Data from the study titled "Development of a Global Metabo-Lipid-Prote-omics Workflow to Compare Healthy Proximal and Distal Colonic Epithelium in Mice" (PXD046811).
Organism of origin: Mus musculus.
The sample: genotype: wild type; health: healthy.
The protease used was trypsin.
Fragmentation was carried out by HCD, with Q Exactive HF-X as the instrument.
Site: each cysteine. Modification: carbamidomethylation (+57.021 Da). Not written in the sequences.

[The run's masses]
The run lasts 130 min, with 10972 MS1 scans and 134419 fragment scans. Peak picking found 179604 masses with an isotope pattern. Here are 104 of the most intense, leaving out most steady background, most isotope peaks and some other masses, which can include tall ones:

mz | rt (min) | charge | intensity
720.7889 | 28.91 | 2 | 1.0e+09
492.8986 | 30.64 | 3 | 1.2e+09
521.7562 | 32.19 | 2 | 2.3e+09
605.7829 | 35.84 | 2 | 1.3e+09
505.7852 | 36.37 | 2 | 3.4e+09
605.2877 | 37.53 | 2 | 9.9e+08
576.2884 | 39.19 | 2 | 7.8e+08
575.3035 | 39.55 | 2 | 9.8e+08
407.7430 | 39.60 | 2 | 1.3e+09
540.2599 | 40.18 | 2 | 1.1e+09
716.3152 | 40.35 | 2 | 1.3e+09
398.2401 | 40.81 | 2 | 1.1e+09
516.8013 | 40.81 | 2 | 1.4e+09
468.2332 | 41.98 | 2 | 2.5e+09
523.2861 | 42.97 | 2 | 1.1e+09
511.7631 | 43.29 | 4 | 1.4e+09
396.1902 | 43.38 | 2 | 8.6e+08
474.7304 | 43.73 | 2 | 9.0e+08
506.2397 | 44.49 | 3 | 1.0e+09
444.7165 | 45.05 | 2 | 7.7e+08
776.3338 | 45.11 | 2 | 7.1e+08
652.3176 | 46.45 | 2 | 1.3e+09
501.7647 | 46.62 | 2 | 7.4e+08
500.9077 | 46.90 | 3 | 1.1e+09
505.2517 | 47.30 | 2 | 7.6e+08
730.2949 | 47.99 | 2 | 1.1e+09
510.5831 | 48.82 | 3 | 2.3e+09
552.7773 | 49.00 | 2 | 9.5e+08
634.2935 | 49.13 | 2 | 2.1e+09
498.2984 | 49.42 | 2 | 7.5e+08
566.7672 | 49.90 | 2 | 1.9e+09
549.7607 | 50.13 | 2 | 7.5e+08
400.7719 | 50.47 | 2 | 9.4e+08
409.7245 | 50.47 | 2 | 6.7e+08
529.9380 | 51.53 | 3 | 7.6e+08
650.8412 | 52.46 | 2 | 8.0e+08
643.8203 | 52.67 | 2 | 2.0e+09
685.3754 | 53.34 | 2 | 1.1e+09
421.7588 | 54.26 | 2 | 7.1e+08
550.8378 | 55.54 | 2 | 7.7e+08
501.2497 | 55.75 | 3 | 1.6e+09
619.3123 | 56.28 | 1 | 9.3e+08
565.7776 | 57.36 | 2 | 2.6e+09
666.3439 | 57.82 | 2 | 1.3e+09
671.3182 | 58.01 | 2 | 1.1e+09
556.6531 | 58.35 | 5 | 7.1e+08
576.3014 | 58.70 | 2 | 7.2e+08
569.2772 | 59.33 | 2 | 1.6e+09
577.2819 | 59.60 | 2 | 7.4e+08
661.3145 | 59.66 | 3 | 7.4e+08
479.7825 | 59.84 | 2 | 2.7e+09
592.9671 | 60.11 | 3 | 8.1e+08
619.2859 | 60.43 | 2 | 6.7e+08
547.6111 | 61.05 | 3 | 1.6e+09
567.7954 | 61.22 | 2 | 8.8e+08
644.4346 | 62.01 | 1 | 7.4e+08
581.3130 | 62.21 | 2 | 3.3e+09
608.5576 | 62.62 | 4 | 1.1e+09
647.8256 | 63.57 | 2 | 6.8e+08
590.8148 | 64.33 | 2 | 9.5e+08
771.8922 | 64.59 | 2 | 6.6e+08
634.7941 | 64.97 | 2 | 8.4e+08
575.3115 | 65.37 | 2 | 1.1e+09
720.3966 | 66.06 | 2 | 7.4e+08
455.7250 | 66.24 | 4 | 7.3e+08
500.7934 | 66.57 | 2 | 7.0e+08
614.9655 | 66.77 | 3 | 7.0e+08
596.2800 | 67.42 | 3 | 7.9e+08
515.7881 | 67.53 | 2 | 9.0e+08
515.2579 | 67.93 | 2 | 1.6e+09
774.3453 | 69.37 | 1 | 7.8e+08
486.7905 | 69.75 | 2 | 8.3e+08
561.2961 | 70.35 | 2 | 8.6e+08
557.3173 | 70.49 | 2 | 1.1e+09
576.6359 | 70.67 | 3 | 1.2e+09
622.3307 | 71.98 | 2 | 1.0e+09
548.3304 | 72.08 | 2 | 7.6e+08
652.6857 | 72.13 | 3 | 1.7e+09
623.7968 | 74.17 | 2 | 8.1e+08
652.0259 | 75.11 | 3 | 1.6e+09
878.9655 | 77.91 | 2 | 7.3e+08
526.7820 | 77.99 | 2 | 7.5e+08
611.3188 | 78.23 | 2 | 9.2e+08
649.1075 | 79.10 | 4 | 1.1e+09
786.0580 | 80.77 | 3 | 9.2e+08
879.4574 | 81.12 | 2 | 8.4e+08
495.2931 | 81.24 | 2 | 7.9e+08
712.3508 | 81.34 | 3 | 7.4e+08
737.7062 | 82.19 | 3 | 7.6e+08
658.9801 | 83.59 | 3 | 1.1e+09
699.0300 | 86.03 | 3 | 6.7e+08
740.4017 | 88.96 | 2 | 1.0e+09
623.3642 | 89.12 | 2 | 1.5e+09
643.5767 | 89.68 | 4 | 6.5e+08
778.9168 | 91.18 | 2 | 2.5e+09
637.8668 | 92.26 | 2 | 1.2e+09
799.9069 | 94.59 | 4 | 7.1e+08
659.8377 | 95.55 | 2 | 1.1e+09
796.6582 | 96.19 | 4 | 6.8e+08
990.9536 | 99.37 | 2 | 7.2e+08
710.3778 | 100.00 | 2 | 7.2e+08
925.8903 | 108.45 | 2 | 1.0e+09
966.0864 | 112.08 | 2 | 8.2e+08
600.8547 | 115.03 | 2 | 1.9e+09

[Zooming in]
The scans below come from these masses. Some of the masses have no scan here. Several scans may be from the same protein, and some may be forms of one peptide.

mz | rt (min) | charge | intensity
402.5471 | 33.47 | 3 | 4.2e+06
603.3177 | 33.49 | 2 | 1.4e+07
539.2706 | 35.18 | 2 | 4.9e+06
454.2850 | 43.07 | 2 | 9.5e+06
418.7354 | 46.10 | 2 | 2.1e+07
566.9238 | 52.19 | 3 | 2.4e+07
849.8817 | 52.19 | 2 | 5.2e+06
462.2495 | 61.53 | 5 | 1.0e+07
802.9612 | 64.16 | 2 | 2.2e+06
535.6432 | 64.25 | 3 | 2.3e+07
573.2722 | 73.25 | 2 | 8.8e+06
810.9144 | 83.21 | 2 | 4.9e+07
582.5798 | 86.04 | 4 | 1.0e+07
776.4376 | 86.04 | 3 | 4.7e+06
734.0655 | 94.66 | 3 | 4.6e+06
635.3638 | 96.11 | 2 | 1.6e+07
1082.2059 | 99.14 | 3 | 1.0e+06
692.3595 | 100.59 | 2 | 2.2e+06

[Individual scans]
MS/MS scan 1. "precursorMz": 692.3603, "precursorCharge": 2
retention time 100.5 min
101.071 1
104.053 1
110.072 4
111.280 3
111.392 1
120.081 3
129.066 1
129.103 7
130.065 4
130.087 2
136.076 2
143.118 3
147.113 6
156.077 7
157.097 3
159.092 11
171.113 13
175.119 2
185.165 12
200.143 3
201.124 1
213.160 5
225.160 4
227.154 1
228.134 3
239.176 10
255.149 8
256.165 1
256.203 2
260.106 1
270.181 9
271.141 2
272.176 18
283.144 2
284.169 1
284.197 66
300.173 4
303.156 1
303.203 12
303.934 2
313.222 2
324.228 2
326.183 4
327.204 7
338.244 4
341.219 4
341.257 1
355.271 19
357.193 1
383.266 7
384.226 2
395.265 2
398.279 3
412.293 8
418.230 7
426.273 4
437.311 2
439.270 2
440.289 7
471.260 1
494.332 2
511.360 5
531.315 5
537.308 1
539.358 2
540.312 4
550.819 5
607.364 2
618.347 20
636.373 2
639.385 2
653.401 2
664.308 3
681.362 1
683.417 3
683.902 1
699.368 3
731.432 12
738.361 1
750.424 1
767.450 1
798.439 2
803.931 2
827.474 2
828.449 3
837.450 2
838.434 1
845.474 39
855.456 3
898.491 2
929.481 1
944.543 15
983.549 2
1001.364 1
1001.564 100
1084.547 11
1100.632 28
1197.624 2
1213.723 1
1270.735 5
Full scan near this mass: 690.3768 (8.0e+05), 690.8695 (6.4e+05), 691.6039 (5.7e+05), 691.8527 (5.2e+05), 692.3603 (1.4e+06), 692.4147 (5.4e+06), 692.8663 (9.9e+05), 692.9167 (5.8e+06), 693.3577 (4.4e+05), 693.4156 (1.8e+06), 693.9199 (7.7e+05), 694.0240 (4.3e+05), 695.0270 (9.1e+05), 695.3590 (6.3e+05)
Matched peaks: a2+ 272.18 | W immonium 159.09 | y10+ 1084.55 | y1+ 156.08 | b2+ 300.17 | y5+ 540.31 | H immonium 110.07 | y3+ 326.18 | y8+ 898.49 | y6+ 639.39 | y7++ 384.23 | y4+ 439.27 | y11+ 1197.62 | y7-NH3+ 750.42 | b3+ 357.19 | y7+ 767.45 | Q immonium 101.07 | M immonium 104.05
First choice: WLGEMQVTLGLH, probable
Protein: Calcium-activated chloride channel regulator 1 (Clca1, Q9D7Z6)
Another precursor seems to contribute: LGLVGVNLSLDGVK, 2+, precursor 692.41. Ions: y1+ 147.11 | b2+ 171.11 | b3+ 284.20 | y3+ 303.20 | b4+ 383.27 | y4+ 418.23 | b5+ 440.29 | y5+ 531.32 | b6+ 539.36 | y6+ 618.35 | b7+ 653.40 | y7+ 731.43 | y8+ 845.47 | y9+ 944.54 | y10+ 1001.56 | y11+ 1100.63 | y12+ 1213.72 | y13+ 1270.74

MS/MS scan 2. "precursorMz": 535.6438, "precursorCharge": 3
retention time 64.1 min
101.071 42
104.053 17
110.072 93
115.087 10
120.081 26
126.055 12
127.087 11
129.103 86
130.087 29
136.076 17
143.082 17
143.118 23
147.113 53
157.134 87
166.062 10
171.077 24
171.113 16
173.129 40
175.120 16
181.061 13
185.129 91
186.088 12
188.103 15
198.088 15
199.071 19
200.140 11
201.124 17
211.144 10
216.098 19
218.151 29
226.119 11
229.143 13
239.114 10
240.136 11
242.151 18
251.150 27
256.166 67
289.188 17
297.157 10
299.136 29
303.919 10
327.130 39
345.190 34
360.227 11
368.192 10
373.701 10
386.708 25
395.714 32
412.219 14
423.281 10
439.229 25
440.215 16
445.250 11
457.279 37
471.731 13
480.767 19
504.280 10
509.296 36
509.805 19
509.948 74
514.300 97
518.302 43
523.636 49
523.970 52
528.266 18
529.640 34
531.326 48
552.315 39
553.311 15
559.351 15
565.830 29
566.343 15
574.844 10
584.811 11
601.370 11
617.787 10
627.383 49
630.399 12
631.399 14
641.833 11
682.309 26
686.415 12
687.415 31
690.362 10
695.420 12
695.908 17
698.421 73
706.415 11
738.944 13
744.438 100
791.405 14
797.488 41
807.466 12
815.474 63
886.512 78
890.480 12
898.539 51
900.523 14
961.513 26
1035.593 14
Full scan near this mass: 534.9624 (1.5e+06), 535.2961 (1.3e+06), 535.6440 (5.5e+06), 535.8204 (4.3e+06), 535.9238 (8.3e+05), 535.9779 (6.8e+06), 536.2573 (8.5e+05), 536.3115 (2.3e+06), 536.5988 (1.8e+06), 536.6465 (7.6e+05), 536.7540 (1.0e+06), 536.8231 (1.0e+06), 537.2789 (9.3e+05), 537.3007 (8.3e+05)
Matched peaks: y6+ 514.30 | H immonium 110.07 | internal AI 185.13 | internal AI-CO 157.13 | y1-H2O+ 129.10 | y8+ 698.42 | y1+ 147.11 | y10+ 898.54 | y7+ 627.38 | y11++ 518.30 | a1+ 101.07 | y9+ 797.49 | b6-H2O+ 552.32 | b4-NH3+ 327.13 | y5+ 457.28 | y11-H2O++ 509.30 | prec-H2O+++ 529.64 | b7-H2O++ 345.19 | b8-H2O++ 395.71 | y2+ 218.15 | y1-NH3+ 130.09 | internal IH 251.15 | b10-NH3+ 961.51 | b5-H2O+ 439.23 | internal VA-CO 143.12 | b2-NH3+ 199.07 | b10-H2O++ 480.77 | b2+ 216.10 | internal GAI 242.15 | y3+ 289.19 | internal AA 143.08 | y2-NH3+ 201.12 | b5-NH3+ 440.22 | internal VA 171.11 | b2-H2O+ 198.09 | a2+ 188.10 | b8-NH3+ 791.41 | y11+ 1035.59 | y5++ 229.14 | b9-NH3+ 890.48 | y15++ 695.42 | y15-H2O++ 686.42 | internal GPA 226.12 | internal PAA 240.14 | y4+ 360.23 | y2-H2O+ 200.14 | b9-H2O++ 445.25 | internal HT 239.11 | b7-NH3+ 690.36 | y12++ 574.84 | internal GPAA 297.16 | internal AA-CO 115.09
First choice: QSGAIIHTVALGPAAAK, confident
Protein: Calcium-activated chloride channel regulator 1 (Clca1, Q9D7Z6)

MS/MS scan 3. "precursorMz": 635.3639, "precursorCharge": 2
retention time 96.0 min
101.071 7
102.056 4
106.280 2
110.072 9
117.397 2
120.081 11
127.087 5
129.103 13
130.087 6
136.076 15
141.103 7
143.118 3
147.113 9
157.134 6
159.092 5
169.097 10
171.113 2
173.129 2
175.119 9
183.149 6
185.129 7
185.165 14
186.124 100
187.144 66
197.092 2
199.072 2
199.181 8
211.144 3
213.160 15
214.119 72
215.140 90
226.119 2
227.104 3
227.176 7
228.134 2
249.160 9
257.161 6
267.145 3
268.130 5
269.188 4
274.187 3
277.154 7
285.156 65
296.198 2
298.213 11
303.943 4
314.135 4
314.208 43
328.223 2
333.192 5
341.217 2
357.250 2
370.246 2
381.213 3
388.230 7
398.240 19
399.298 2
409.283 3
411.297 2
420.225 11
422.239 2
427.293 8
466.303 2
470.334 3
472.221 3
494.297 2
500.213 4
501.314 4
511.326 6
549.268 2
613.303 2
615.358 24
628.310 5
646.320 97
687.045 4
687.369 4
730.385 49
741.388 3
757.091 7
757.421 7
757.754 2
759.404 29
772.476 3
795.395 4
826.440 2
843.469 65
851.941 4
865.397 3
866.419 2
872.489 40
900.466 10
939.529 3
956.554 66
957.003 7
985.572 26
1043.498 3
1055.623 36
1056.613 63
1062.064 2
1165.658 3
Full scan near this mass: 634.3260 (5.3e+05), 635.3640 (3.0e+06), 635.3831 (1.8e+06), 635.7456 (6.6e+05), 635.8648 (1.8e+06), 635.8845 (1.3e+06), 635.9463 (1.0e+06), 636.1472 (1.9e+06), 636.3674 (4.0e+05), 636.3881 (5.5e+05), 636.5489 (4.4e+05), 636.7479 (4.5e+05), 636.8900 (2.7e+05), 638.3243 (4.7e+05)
Matched peaks: a2+ 186.12 | y5+ 646.32 | b2+ 214.12 | b3+ 285.16 | y9+ 1056.61 | y7+ 872.49 | y6+ 759.40 | y8+ 985.57 | b4+ 398.24 | y1-H2O+ 129.10 | internal AIL 298.21 | y3+ 420.23 | y1+ 147.11 | internal IL-CO 199.18 | internal IL 227.18 | internal AI 185.13 | b5+ 511.33 | internal AI-CO 157.13 | internal IP-CO 183.15 | a3+ 257.16 | y1-NH3+ 130.09 | W immonium 159.09 | y5-H2O+ 628.31 | b3-NH3+ 268.13 | y2+ 333.19 | internal PES 314.14 | E immonium 102.06 | internal PESW 500.21 | b4-NH3+ 381.21 | internal PE 227.10 | b3-H2O+ 267.15 | internal VA-CO 143.12 | y6-H2O+ 741.39 | internal IP 211.14 | a4+ 370.25 | b5-NH3+ 494.30 | internal VA 171.11 | internal AILI 411.30 | b2-NH3+ 197.09 | y4+ 549.27
First choice: NVAILIPESWK, confident
Protein: Calcium-activated chloride channel regulator 1 (Clca1, Q9D7Z6)

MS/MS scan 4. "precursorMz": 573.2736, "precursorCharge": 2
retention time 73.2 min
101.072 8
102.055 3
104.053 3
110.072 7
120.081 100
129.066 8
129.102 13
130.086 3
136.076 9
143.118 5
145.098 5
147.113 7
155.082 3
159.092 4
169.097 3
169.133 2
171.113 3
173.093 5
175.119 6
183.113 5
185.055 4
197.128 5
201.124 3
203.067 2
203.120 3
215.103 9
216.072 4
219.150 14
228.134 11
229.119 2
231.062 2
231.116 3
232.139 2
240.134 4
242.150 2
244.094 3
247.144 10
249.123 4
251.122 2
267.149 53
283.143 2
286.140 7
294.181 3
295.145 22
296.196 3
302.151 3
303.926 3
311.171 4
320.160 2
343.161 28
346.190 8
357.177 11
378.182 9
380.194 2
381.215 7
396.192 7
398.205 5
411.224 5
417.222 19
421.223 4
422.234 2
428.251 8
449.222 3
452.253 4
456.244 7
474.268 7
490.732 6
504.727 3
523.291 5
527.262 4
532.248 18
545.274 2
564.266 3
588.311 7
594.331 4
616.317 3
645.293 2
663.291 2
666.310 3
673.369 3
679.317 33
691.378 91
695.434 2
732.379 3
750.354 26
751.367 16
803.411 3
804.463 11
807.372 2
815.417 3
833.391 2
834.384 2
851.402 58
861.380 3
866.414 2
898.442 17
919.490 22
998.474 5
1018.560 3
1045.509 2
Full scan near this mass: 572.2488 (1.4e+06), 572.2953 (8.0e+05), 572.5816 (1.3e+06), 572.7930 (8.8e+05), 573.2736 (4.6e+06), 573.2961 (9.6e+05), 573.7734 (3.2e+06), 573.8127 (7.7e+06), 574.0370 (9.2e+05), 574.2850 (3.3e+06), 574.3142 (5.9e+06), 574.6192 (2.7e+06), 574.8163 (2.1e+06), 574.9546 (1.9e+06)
Matched peaks: F immonium 120.08 | y8+ 851.40 | a2+ 267.15 | y6+ 679.32 | y7+ 750.35 | b2+ 295.15 | y4+ 417.22 | y5+ 532.25 | b3-H2O+ 378.18 | b3+ 396.19 | y9-H2O++ 490.73 | y1+ 175.12 | internal TA 173.09 | internal TA-CO 145.10 | y9+ 998.47 | internal FT 249.12 | internal FTA-H2O 302.15 | prec-H2O++ 564.27 | internal TA-H2O 155.08 | b4-H2O+ 449.22 | y8-H2O+ 833.39 | y2+ 232.14 | internal FTA 320.16
First choice: FFTAFDANGR, confident
Protein: Calcium-activated chloride channel regulator 1 (Clca1, Q9D7Z6)

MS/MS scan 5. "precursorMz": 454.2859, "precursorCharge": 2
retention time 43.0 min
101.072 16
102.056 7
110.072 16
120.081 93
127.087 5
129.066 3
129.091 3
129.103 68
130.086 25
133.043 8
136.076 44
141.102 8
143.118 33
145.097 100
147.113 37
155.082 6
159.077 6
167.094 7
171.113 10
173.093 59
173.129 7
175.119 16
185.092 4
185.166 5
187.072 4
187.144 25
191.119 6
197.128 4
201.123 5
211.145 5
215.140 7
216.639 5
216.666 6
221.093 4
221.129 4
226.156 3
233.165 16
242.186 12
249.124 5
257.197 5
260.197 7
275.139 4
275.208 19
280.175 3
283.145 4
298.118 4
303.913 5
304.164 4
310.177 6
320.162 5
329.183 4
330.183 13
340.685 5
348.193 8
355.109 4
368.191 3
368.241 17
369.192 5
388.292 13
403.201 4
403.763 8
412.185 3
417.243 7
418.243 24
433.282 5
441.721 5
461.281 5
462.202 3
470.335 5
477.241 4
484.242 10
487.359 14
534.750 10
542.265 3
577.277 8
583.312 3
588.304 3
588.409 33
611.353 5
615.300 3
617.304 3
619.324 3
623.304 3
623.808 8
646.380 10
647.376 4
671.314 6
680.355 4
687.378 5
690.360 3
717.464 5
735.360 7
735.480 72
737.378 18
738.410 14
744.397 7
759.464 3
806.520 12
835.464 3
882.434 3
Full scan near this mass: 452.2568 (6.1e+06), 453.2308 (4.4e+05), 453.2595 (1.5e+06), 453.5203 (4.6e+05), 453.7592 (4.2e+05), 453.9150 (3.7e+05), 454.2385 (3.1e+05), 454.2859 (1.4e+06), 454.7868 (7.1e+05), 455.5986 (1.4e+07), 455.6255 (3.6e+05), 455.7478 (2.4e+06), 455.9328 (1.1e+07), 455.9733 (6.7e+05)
Matched peaks: a2+ 145.10 | F immonium 120.08 | y6+ 735.48 | y1-H2O+ 129.10 | b2+ 173.09 | y1+ 147.11 | y5+ 588.41 | y1-NH3+ 130.09 | y2+ 275.21 | y6++ 368.24 | y4+ 487.36 | y3+ 388.29 | internal FTV-H2O 330.18 | internal IK 242.19 | y7+ 806.52 | internal FTV 348.19 | y7++ 403.76 | internal TV-CO 173.13 | b2-H2O+ 155.08 | y4-NH3+ 470.34 | y6-H2O+ 717.46 | internal TV 201.12 | b3+ 320.16 | y2-H2O+ 257.20 | internal FT 249.12 | b4-H2O+ 403.20 | internal FT-CO 221.13
First choice: TAFTVIKK, confident
Protein: Calcium-activated chloride channel regulator 1 (Clca1, Q9D7Z6)

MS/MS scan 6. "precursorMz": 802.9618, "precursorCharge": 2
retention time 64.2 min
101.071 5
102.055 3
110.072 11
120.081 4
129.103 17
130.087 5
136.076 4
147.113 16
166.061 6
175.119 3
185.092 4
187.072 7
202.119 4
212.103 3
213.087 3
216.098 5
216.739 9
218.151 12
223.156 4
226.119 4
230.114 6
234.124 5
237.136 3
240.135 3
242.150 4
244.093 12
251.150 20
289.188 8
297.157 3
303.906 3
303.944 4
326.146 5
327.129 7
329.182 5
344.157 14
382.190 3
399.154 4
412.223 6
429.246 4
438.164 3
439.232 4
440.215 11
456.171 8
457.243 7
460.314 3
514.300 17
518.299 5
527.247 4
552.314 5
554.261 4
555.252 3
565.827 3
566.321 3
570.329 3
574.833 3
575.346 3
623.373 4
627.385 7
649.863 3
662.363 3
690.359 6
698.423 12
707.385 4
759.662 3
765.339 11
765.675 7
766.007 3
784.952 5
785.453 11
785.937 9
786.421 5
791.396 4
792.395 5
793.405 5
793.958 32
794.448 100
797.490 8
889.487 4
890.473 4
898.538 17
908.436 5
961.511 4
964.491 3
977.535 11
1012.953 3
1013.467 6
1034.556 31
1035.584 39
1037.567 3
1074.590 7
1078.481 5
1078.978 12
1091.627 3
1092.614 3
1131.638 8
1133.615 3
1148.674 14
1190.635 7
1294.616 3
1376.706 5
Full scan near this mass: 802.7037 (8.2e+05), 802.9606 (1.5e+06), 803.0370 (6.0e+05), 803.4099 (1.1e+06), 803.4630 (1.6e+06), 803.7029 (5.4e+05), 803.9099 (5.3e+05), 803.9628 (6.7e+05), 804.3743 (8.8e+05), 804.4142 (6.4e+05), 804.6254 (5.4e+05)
Same neutral mass as scan 2, at another charge and at about the same time. Shared peaks include scan 2's y3+, y6+, y7+, y8+, y9+, y10+, y11+ and y11++.
Matched peaks: prec-NH3++ 794.45 | y11+ 1035.58 | prec-H2O++ 793.96 | y10+ 898.54 | y6+ 514.30 | y1-H2O+ 129.10 | y1+ 147.11 | y12+ 1148.67 | b4+ 344.16 | y2+ 218.15 | y8+ 698.42 | H immonium 110.07 | b5-NH3+ 440.22 | y9+ 797.49 | y3+ 289.19 | b4-NH3+ 327.13 | b11-NH3+ 1074.59 | y7+ 627.39 | b5+ 457.24 | b7-NH3+ 690.36 | a1+ 101.07 | y1-NH3+ 130.09 | b2+ 216.10 | y11++ 518.30 | internal SGAI 329.18 | b6-H2O+ 552.31 | b4-H2O+ 326.15 | b5-H2O+ 439.23 | internal GPA 226.12 | b10-NH3+ 961.51 | b8-NH3+ 791.40 | a5+ 429.25 | internal GAI 242.15 | b9-H2O+ 889.49 | b7+ 707.39 | b9-NH3+ 890.47 | internal PAA 240.14 | b12++ 574.83 | b14-H2O++ 649.86 | b12-NH3++ 566.32 | b11+ 1091.63 | b6+ 570.33 | internal GPAA 297.16 | b12-H2O++ 565.83
First choice: QSGAIIHTVALGPAAAK, confident
Protein: Calcium-activated chloride channel regulator 1 (Clca1, Q9D7Z6)
Another precursor seems to contribute: LHMDMENLQEEKDTEISSTR, 3+, precursor 802.70. Ions: y1+ 175.12 | b2+ 251.15 | b3+ 382.19 | y7+ 793.41 | y8+ 908.44 | y11+ 1294.62

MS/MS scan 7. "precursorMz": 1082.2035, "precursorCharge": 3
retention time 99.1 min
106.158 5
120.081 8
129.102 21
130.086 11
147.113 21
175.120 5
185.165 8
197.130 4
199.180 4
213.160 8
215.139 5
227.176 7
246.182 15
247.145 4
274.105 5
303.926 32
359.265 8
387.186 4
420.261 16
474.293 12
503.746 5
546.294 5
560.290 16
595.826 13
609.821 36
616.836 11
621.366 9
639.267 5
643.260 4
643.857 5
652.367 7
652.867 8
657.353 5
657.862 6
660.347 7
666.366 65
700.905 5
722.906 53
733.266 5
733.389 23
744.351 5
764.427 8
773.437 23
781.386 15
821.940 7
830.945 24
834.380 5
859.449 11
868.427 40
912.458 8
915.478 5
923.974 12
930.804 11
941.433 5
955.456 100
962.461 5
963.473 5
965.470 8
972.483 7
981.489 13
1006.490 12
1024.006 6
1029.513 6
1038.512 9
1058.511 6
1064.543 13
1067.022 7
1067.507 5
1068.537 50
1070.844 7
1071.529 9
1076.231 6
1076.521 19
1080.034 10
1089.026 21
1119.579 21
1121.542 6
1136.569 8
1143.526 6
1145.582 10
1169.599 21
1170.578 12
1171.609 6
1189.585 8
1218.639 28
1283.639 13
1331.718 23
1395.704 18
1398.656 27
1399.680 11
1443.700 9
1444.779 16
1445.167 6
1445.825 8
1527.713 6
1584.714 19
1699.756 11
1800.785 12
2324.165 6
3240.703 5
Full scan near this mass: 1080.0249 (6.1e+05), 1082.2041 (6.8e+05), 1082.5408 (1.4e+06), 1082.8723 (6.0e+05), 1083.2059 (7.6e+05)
Matched peaks: y8+ 955.46 | b12++ 666.37 | b13++ 722.91 | y9+ 1068.54 | y7+ 868.43 | b11++ 609.82 | b11+ 1218.64 | y12+ 1398.66 | b15++ 830.95 | b6+ 733.39 | b12+ 1331.72 | b14++ 773.44 | b10+ 1119.58 | b20++ 1089.03 | y10+ 1169.60 | b2++ 129.10 | y1+ 147.11 | prec-NH3+++ 1076.52 | y14+ 1584.71 | b10++ 560.29 | b13+ 1444.78 | b3+ 420.26 | y6+ 781.39 | y2+ 246.18 | y11+ 1283.64 | b18++ 981.49 | y4+ 474.29 | y16+ 1800.79 | b17++ 923.97 | b9+ 1006.49 | b16++ 859.45 | y15+ 1699.76 | y1-NH3+ 130.09 | b20-H2O++ 1080.03 | b21++ 1145.58 | b19++ 1038.51 | y5+ 621.37 | b26++ 1443.70 | internal IV-CO 185.17 | b21-H2O++ 1136.57 | internal IV 213.16 | b14-H2O++ 764.43 | y3+ 359.27 | F immonium 120.08 | b15-H2O++ 821.94 | internal LL 227.18 | b18-H2O++ 972.48 | b12-NH3++ 657.86 | b19-H2O++ 1029.51 | y13+ 1527.71 | b12-H2O++ 657.35 | internal LT 215.14 | b17-NH3++ 915.48 | b9++ 503.75 | internal TDG 274.11 | internal LL-CO 199.18 | internal LT-H2O 197.13 | internal GSEI 387.19
First choice: KKYPTDGSEIVLLTDGEDNTISSCFDLVK, confident
Protein: Calcium-activated chloride channel regulator 1 (Clca1, Q9D7Z6)

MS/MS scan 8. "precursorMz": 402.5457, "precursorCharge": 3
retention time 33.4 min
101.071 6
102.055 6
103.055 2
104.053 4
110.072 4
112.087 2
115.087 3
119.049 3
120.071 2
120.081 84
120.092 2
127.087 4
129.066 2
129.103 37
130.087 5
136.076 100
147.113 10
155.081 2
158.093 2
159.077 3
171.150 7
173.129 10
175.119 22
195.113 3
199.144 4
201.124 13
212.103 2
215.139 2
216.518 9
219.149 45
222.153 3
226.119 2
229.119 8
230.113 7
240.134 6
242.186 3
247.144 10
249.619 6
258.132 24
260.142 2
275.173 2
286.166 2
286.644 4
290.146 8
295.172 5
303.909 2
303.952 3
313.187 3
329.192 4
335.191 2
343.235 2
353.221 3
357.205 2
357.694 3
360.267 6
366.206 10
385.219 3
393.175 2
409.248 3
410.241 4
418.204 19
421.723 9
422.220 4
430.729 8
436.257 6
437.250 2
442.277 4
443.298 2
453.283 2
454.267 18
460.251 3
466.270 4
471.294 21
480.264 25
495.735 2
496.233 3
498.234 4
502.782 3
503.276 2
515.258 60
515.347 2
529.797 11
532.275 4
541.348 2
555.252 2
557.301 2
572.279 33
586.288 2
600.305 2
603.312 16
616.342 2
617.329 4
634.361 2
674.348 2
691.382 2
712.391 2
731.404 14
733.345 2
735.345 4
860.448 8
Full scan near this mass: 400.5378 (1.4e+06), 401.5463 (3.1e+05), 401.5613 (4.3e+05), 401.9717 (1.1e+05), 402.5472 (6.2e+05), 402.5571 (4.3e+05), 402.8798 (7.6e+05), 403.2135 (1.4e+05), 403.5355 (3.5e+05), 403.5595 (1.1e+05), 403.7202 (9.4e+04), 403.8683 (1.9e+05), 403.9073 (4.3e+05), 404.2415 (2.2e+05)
Matched peaks: Y immonium 136.08 | y4+ 515.26 | y5+ 572.28 | y4++ 258.13 | y1+ 175.12 | b4+ 471.29 | y3+ 418.20 | b4-NH3+ 454.27 | y2+ 290.15 | internal TQ 230.11 | Q immonium 101.07 | y4-NH3++ 249.62 | y4-NH3+ 498.23 | internal GP-CO 127.09 | y5++ 286.64 | y6+ 735.35 | b5-NH3+ 617.33 | b2+ 242.19 | b3+ 343.24 | R-NH3 immonium 112.09 | y1-NH3+ 158.09 | b6+ 691.38 | y5-NH3+ 555.25 | internal GP 155.08 | b4-H2O+ 453.28 | b5+ 634.36 | internal TQ-H2O 212.10 | b5-H2O+ 616.34 | internal PQ 226.12 | internal LT 215.14 | b6-NH3+ 674.35 | internal TQY 393.18 | a4+ 443.30
First choice: KLTQYGPQDR, probable
Protein: Calcium-activated chloride channel regulator 1 (Clca1, Q9D7Z6)
Another precursor seems to contribute: FVVEKAEQQK, 3+, precursor 402.56. Ions: y1+ 147.11 | b2+ 247.14 | y2+ 275.17 | y4+ 532.28 | y5+ 603.31 | y6+ 731.40 | y7+ 860.45

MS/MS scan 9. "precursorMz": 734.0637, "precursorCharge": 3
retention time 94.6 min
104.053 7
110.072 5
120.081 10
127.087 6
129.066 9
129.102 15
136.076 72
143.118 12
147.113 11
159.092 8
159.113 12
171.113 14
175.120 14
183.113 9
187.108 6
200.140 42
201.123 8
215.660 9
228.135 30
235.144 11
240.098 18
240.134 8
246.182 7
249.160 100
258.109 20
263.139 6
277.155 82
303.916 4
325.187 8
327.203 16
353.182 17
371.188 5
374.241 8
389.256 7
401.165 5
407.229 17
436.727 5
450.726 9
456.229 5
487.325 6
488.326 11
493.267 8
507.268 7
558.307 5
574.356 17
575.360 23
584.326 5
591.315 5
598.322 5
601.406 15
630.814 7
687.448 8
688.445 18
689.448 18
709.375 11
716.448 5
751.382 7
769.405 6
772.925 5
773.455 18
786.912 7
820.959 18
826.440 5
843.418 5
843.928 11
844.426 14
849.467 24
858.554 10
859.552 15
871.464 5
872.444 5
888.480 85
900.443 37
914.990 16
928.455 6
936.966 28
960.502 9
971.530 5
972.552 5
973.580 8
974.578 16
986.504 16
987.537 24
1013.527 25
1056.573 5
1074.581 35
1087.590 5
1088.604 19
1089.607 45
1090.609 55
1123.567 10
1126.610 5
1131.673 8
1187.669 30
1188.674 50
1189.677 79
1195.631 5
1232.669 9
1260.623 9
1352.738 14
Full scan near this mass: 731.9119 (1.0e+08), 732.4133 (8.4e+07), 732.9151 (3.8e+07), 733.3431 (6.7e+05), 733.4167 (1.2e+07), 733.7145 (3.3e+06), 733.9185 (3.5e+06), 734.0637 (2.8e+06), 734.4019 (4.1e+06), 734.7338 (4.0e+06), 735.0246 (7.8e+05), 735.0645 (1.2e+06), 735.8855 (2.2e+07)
Matched peaks: y8+ 888.48 | a3+ 200.14 | b9+ 900.44 | y10+ 1074.58 | b3+ 228.14 | y11+ 1187.67 | b10+ 1013.53 | y7+ 773.46 | y5+ 601.41 | b2+ 171.11 | y1+ 175.12 | a2+ 143.12 | y4+ 488.33 | b9++ 450.73 | M immonium 104.05 | y3+ 389.26 | b10++ 507.27 | b8+ 769.41 | y10-H2O+ 1056.57 | internal N[+0.9840]GDL 401.17 | b12-H2O+ 1195.63 | internal PNMI 456.23 | b6+ 558.31 | a9+ 872.44 | b11+ 1126.61 | b12-H2O++ 598.32
First choice: VAGMAKPNMIISVN[+0.9840]GDLVTIR, confident
Protein: Fatty acid-binding protein, adipocyte (Fabp4, P04117)

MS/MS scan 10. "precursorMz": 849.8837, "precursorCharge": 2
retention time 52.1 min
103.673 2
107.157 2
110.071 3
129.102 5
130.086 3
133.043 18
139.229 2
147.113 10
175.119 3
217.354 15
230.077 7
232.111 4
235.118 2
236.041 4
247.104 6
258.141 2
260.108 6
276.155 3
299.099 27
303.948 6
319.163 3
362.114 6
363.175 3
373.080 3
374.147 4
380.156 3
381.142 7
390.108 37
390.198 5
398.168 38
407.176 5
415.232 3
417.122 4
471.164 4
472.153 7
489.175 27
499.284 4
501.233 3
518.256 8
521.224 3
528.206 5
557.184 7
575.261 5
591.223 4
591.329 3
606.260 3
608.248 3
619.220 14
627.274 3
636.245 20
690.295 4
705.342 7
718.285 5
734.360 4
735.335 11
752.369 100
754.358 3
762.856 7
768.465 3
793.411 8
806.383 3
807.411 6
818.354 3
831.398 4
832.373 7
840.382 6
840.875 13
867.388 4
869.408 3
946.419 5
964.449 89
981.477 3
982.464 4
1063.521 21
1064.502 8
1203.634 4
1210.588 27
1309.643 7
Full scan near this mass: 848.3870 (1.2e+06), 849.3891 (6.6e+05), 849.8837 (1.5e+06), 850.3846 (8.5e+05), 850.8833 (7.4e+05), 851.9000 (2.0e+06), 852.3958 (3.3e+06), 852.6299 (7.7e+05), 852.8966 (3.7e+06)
Matched peaks: y6+ 752.37 | y8+ 964.45 | b3+ 390.11 | b4+ 489.18 | y10+ 1210.59 | y9+ 1063.52 | b5+ 636.25 | C(cam) immonium 133.04 | b5-NH3+ 619.22 | prec-H2O++ 840.88 | y1+ 147.11 | y4+ 518.26 | b7+ 832.37 | b4-NH3+ 472.15 | b2+ 230.08 | y11+ 1309.64 | internal CV 260.11 | a3+ 362.11 | y1-H2O+ 129.10 | b6-NH3+ 718.29 | y3+ 390.20 | internal CVF 407.18 | internal PDPHQ 575.26 | internal CV-CO 232.11 | y6-H2O+ 734.36 | b4-H2O+ 471.16 | y7+ 867.39 | internal NCV 374.15 | y4-NH3+ 501.23 | a5+ 608.25 | y1-NH3+ 130.09 | internal PHQ 363.18 | y2+ 276.16 | internal PHQNE 606.26 | b3-NH3+ 373.08 | H immonium 110.07 | internal PH 235.12 | y2-H2O+ 258.14
First choice: DNCVFVPDPHQNEK, confident
Protein: Calcium-activated chloride channel regulator 1 (Clca1, Q9D7Z6)

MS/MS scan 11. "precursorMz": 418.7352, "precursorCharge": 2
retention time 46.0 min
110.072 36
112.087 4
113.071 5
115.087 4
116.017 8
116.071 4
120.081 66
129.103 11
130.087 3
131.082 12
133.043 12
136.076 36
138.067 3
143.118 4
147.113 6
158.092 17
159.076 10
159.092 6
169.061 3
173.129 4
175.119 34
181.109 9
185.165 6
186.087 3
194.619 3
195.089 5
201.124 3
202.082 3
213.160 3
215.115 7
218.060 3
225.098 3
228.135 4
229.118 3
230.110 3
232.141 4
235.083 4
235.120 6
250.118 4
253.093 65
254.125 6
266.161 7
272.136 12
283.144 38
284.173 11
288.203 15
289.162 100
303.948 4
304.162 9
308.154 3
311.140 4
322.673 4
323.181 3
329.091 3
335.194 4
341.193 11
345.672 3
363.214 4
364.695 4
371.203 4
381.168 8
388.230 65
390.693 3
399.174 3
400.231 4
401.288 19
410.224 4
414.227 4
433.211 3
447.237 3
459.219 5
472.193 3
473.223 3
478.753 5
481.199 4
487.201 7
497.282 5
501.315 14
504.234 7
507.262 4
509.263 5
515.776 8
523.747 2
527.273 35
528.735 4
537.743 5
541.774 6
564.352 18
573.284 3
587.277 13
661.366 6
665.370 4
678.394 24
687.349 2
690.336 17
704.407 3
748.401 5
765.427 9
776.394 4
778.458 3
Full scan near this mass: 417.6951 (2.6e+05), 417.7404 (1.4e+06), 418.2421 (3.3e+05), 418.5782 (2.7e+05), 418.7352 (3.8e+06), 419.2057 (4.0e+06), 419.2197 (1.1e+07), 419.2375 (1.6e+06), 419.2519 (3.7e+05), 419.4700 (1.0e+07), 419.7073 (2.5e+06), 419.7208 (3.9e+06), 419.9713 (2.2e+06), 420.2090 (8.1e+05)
Matched peaks: Y immonium 136.08 | y1+ 175.12 | y5+ 678.39 | y3+ 401.29 | y4+ 564.35 | y1-NH3+ 158.09 | y2+ 288.20 | a2+ 131.08 | b2+ 159.08 | y6+ 765.43 | y5-NH3+ 661.37 | y6-NH3+ 748.40 | R-NH3 immonium 112.09 | prec-NH3++ 410.22
First choice: ASNYIIR, confident
Protein: Calcium-activated chloride channel regulator 1 (Clca1, Q9D7Z6)

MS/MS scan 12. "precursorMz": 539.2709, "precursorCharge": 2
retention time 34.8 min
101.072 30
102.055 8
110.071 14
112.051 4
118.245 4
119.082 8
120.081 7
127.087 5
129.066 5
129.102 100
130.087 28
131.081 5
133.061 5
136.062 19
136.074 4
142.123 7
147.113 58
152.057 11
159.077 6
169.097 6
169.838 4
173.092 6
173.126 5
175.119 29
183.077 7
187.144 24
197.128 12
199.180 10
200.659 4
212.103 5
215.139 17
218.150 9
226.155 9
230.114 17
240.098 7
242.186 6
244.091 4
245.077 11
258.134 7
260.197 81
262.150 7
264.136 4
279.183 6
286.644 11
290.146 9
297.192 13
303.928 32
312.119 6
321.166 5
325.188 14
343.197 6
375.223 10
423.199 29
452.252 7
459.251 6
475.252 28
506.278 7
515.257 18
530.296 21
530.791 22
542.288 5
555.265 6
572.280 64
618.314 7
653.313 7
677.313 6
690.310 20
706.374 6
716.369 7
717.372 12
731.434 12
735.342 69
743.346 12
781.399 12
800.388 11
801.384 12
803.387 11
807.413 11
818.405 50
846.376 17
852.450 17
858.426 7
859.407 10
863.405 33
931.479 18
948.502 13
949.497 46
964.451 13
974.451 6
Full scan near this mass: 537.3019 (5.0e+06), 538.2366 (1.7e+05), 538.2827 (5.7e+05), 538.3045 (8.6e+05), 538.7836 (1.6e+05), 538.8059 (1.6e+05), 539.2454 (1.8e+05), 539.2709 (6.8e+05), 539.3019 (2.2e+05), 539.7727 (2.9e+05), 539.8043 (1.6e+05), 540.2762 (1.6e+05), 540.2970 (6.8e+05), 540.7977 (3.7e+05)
Compared with scan 8, the neutral mass is about 128.09 Da lighter. Shared peaks include scan 8's y1+, y2+, y4+, y4++, y5+, y5++ and y6+. Shifted by that mass: that scan's b4+ to 343.20 (b3+ here).
Matched peaks: y6+ 735.34 | y5+ 572.28 | y7+ 863.41 | Q immonium 101.07 | y7-H2O++ 423.20 | y1+ 175.12 | a2+ 187.14 | y4+ 515.26 | b2+ 215.14 | y7-NH3+ 846.38 | b3-H2O+ 325.19 | y8+ 964.45 | b2-H2O+ 197.13 | y5++ 286.64 | y2+ 290.15 | y4++ 258.13 | b3+ 343.20 | Y immonium 136.07
First choice: LTQYGPQDR, confident
Protein: Calcium-activated chloride channel regulator 1 (Clca1, Q9D7Z6)

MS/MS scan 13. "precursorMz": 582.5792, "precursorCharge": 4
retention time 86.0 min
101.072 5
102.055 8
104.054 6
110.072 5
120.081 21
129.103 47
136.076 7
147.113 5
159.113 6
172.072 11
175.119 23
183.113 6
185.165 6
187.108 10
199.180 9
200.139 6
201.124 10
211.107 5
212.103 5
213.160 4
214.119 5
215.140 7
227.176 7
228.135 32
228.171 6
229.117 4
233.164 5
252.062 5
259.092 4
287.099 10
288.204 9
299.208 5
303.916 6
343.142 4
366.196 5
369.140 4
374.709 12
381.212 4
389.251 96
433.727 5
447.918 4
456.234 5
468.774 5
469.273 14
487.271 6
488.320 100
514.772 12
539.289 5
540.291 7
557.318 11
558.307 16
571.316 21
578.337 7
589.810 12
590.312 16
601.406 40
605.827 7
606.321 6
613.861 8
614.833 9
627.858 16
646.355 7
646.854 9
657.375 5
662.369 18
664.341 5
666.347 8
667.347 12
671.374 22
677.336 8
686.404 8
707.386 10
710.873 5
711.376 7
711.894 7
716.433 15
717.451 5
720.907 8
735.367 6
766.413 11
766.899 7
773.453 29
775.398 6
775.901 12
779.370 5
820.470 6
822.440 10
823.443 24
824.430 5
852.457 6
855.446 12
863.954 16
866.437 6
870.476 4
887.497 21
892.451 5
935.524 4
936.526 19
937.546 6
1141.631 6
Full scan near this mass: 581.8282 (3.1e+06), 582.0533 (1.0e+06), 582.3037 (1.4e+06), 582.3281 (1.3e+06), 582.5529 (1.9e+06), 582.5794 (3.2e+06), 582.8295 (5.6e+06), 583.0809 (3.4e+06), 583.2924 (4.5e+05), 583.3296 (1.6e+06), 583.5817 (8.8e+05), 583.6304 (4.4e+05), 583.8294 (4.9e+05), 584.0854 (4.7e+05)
Relative to scan 9, this peptide measures about 127.12 Da heavier. The peaks in common include scan 9's y1+, y3+, y4+, y5+ and y7+.
Matched peaks: y4+ 488.32 | y3+ 389.25 | y5+ 601.41 | internal VAG 228.14 | y7+ 773.45 | y1+ 175.12 | b13++ 671.37 | b11++ 571.32 | y8+ 887.50 | b13-H2O++ 662.37 | b12++ 627.86 | b6+ 558.31 | b17++ 863.95 | y6+ 716.43 | b10++ 514.77 | b17-NH3++ 855.45 | internal NG 172.07 | internal SV 187.11 | internal NGD 287.10 | internal IS 201.12 | internal II-CO 199.18 | y2+ 288.20 | b7+ 686.40 | b14++ 720.91 | internal TI 215.14 | internal II 227.18 | b5+ 487.27 | b2+ 228.17 | internal LV-CO 185.17 | M immonium 104.05 | internal AK 200.14 | internal IS-H2O 183.11 | internal SV-CO 159.11 | b11+ 1141.63 | b3+ 299.21 | internal PN 212.10 | internal VN 214.12 | internal LV 213.16 | b11+++ 381.21 | y8-NH3+ 870.48 | b13+++ 447.92 | internal PNM 343.14 | internal DL 229.12
First choice: KVAGMAKPNMIISVNGDLVTIR, confident
Protein: Fatty acid-binding protein, adipocyte (Fabp4, P04117)

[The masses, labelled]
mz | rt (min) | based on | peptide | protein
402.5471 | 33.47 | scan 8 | KLTQYGPQDR | Clca1
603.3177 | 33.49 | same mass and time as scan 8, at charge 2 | KLTQYGPQDR | Clca1
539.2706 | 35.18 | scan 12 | LTQYGPQDR | Clca1
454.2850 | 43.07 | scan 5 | TAFTVIKK | Clca1
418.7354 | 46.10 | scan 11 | ASNYIIR | Clca1
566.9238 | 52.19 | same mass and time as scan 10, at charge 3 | DNCVFVPDPHQNEK | Clca1
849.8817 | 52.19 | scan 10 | DNCVFVPDPHQNEK | Clca1
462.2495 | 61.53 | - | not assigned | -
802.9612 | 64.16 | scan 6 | QSGAIIHTVALGPAAAK | Clca1
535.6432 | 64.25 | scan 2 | QSGAIIHTVALGPAAAK | Clca1
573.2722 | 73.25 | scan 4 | FFTAFDANGR | Clca1
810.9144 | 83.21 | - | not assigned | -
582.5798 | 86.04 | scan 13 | KVAGMAKPNMIISVNGDLVTIR | Fabp4
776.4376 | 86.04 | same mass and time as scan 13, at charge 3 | KVAGMAKPNMIISVNGDLVTIR | Fabp4
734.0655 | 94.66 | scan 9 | VAGMAKPNMIISVN[+0.9840]GDLVTIR | Fabp4
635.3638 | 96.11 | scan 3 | NVAILIPESWK | Clca1
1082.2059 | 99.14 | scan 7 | KKYPTDGSEIVLLTDGEDNTISSCFDLVK | Clca1
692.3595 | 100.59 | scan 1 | WLGEMQVTLGLH | Clca1

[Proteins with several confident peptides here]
- Scans 1, 2, 3, 4, 5, 6, 7, 8, 10, 11 and 12: 10 peptides of Calcium-activated chloride channel regulator 1 (Clca1, Q9D7Z6). These scans cover residues 76-86, 143-152, 222-235, 392-444, 662-671, 785-791 and 902-913 of its 913 residues.
- Scans 9 and 13: 2 peptides of Fatty acid-binding protein, adipocyte (Fabp4, P04117). These scans cover residues 32-53 of its 132 residues.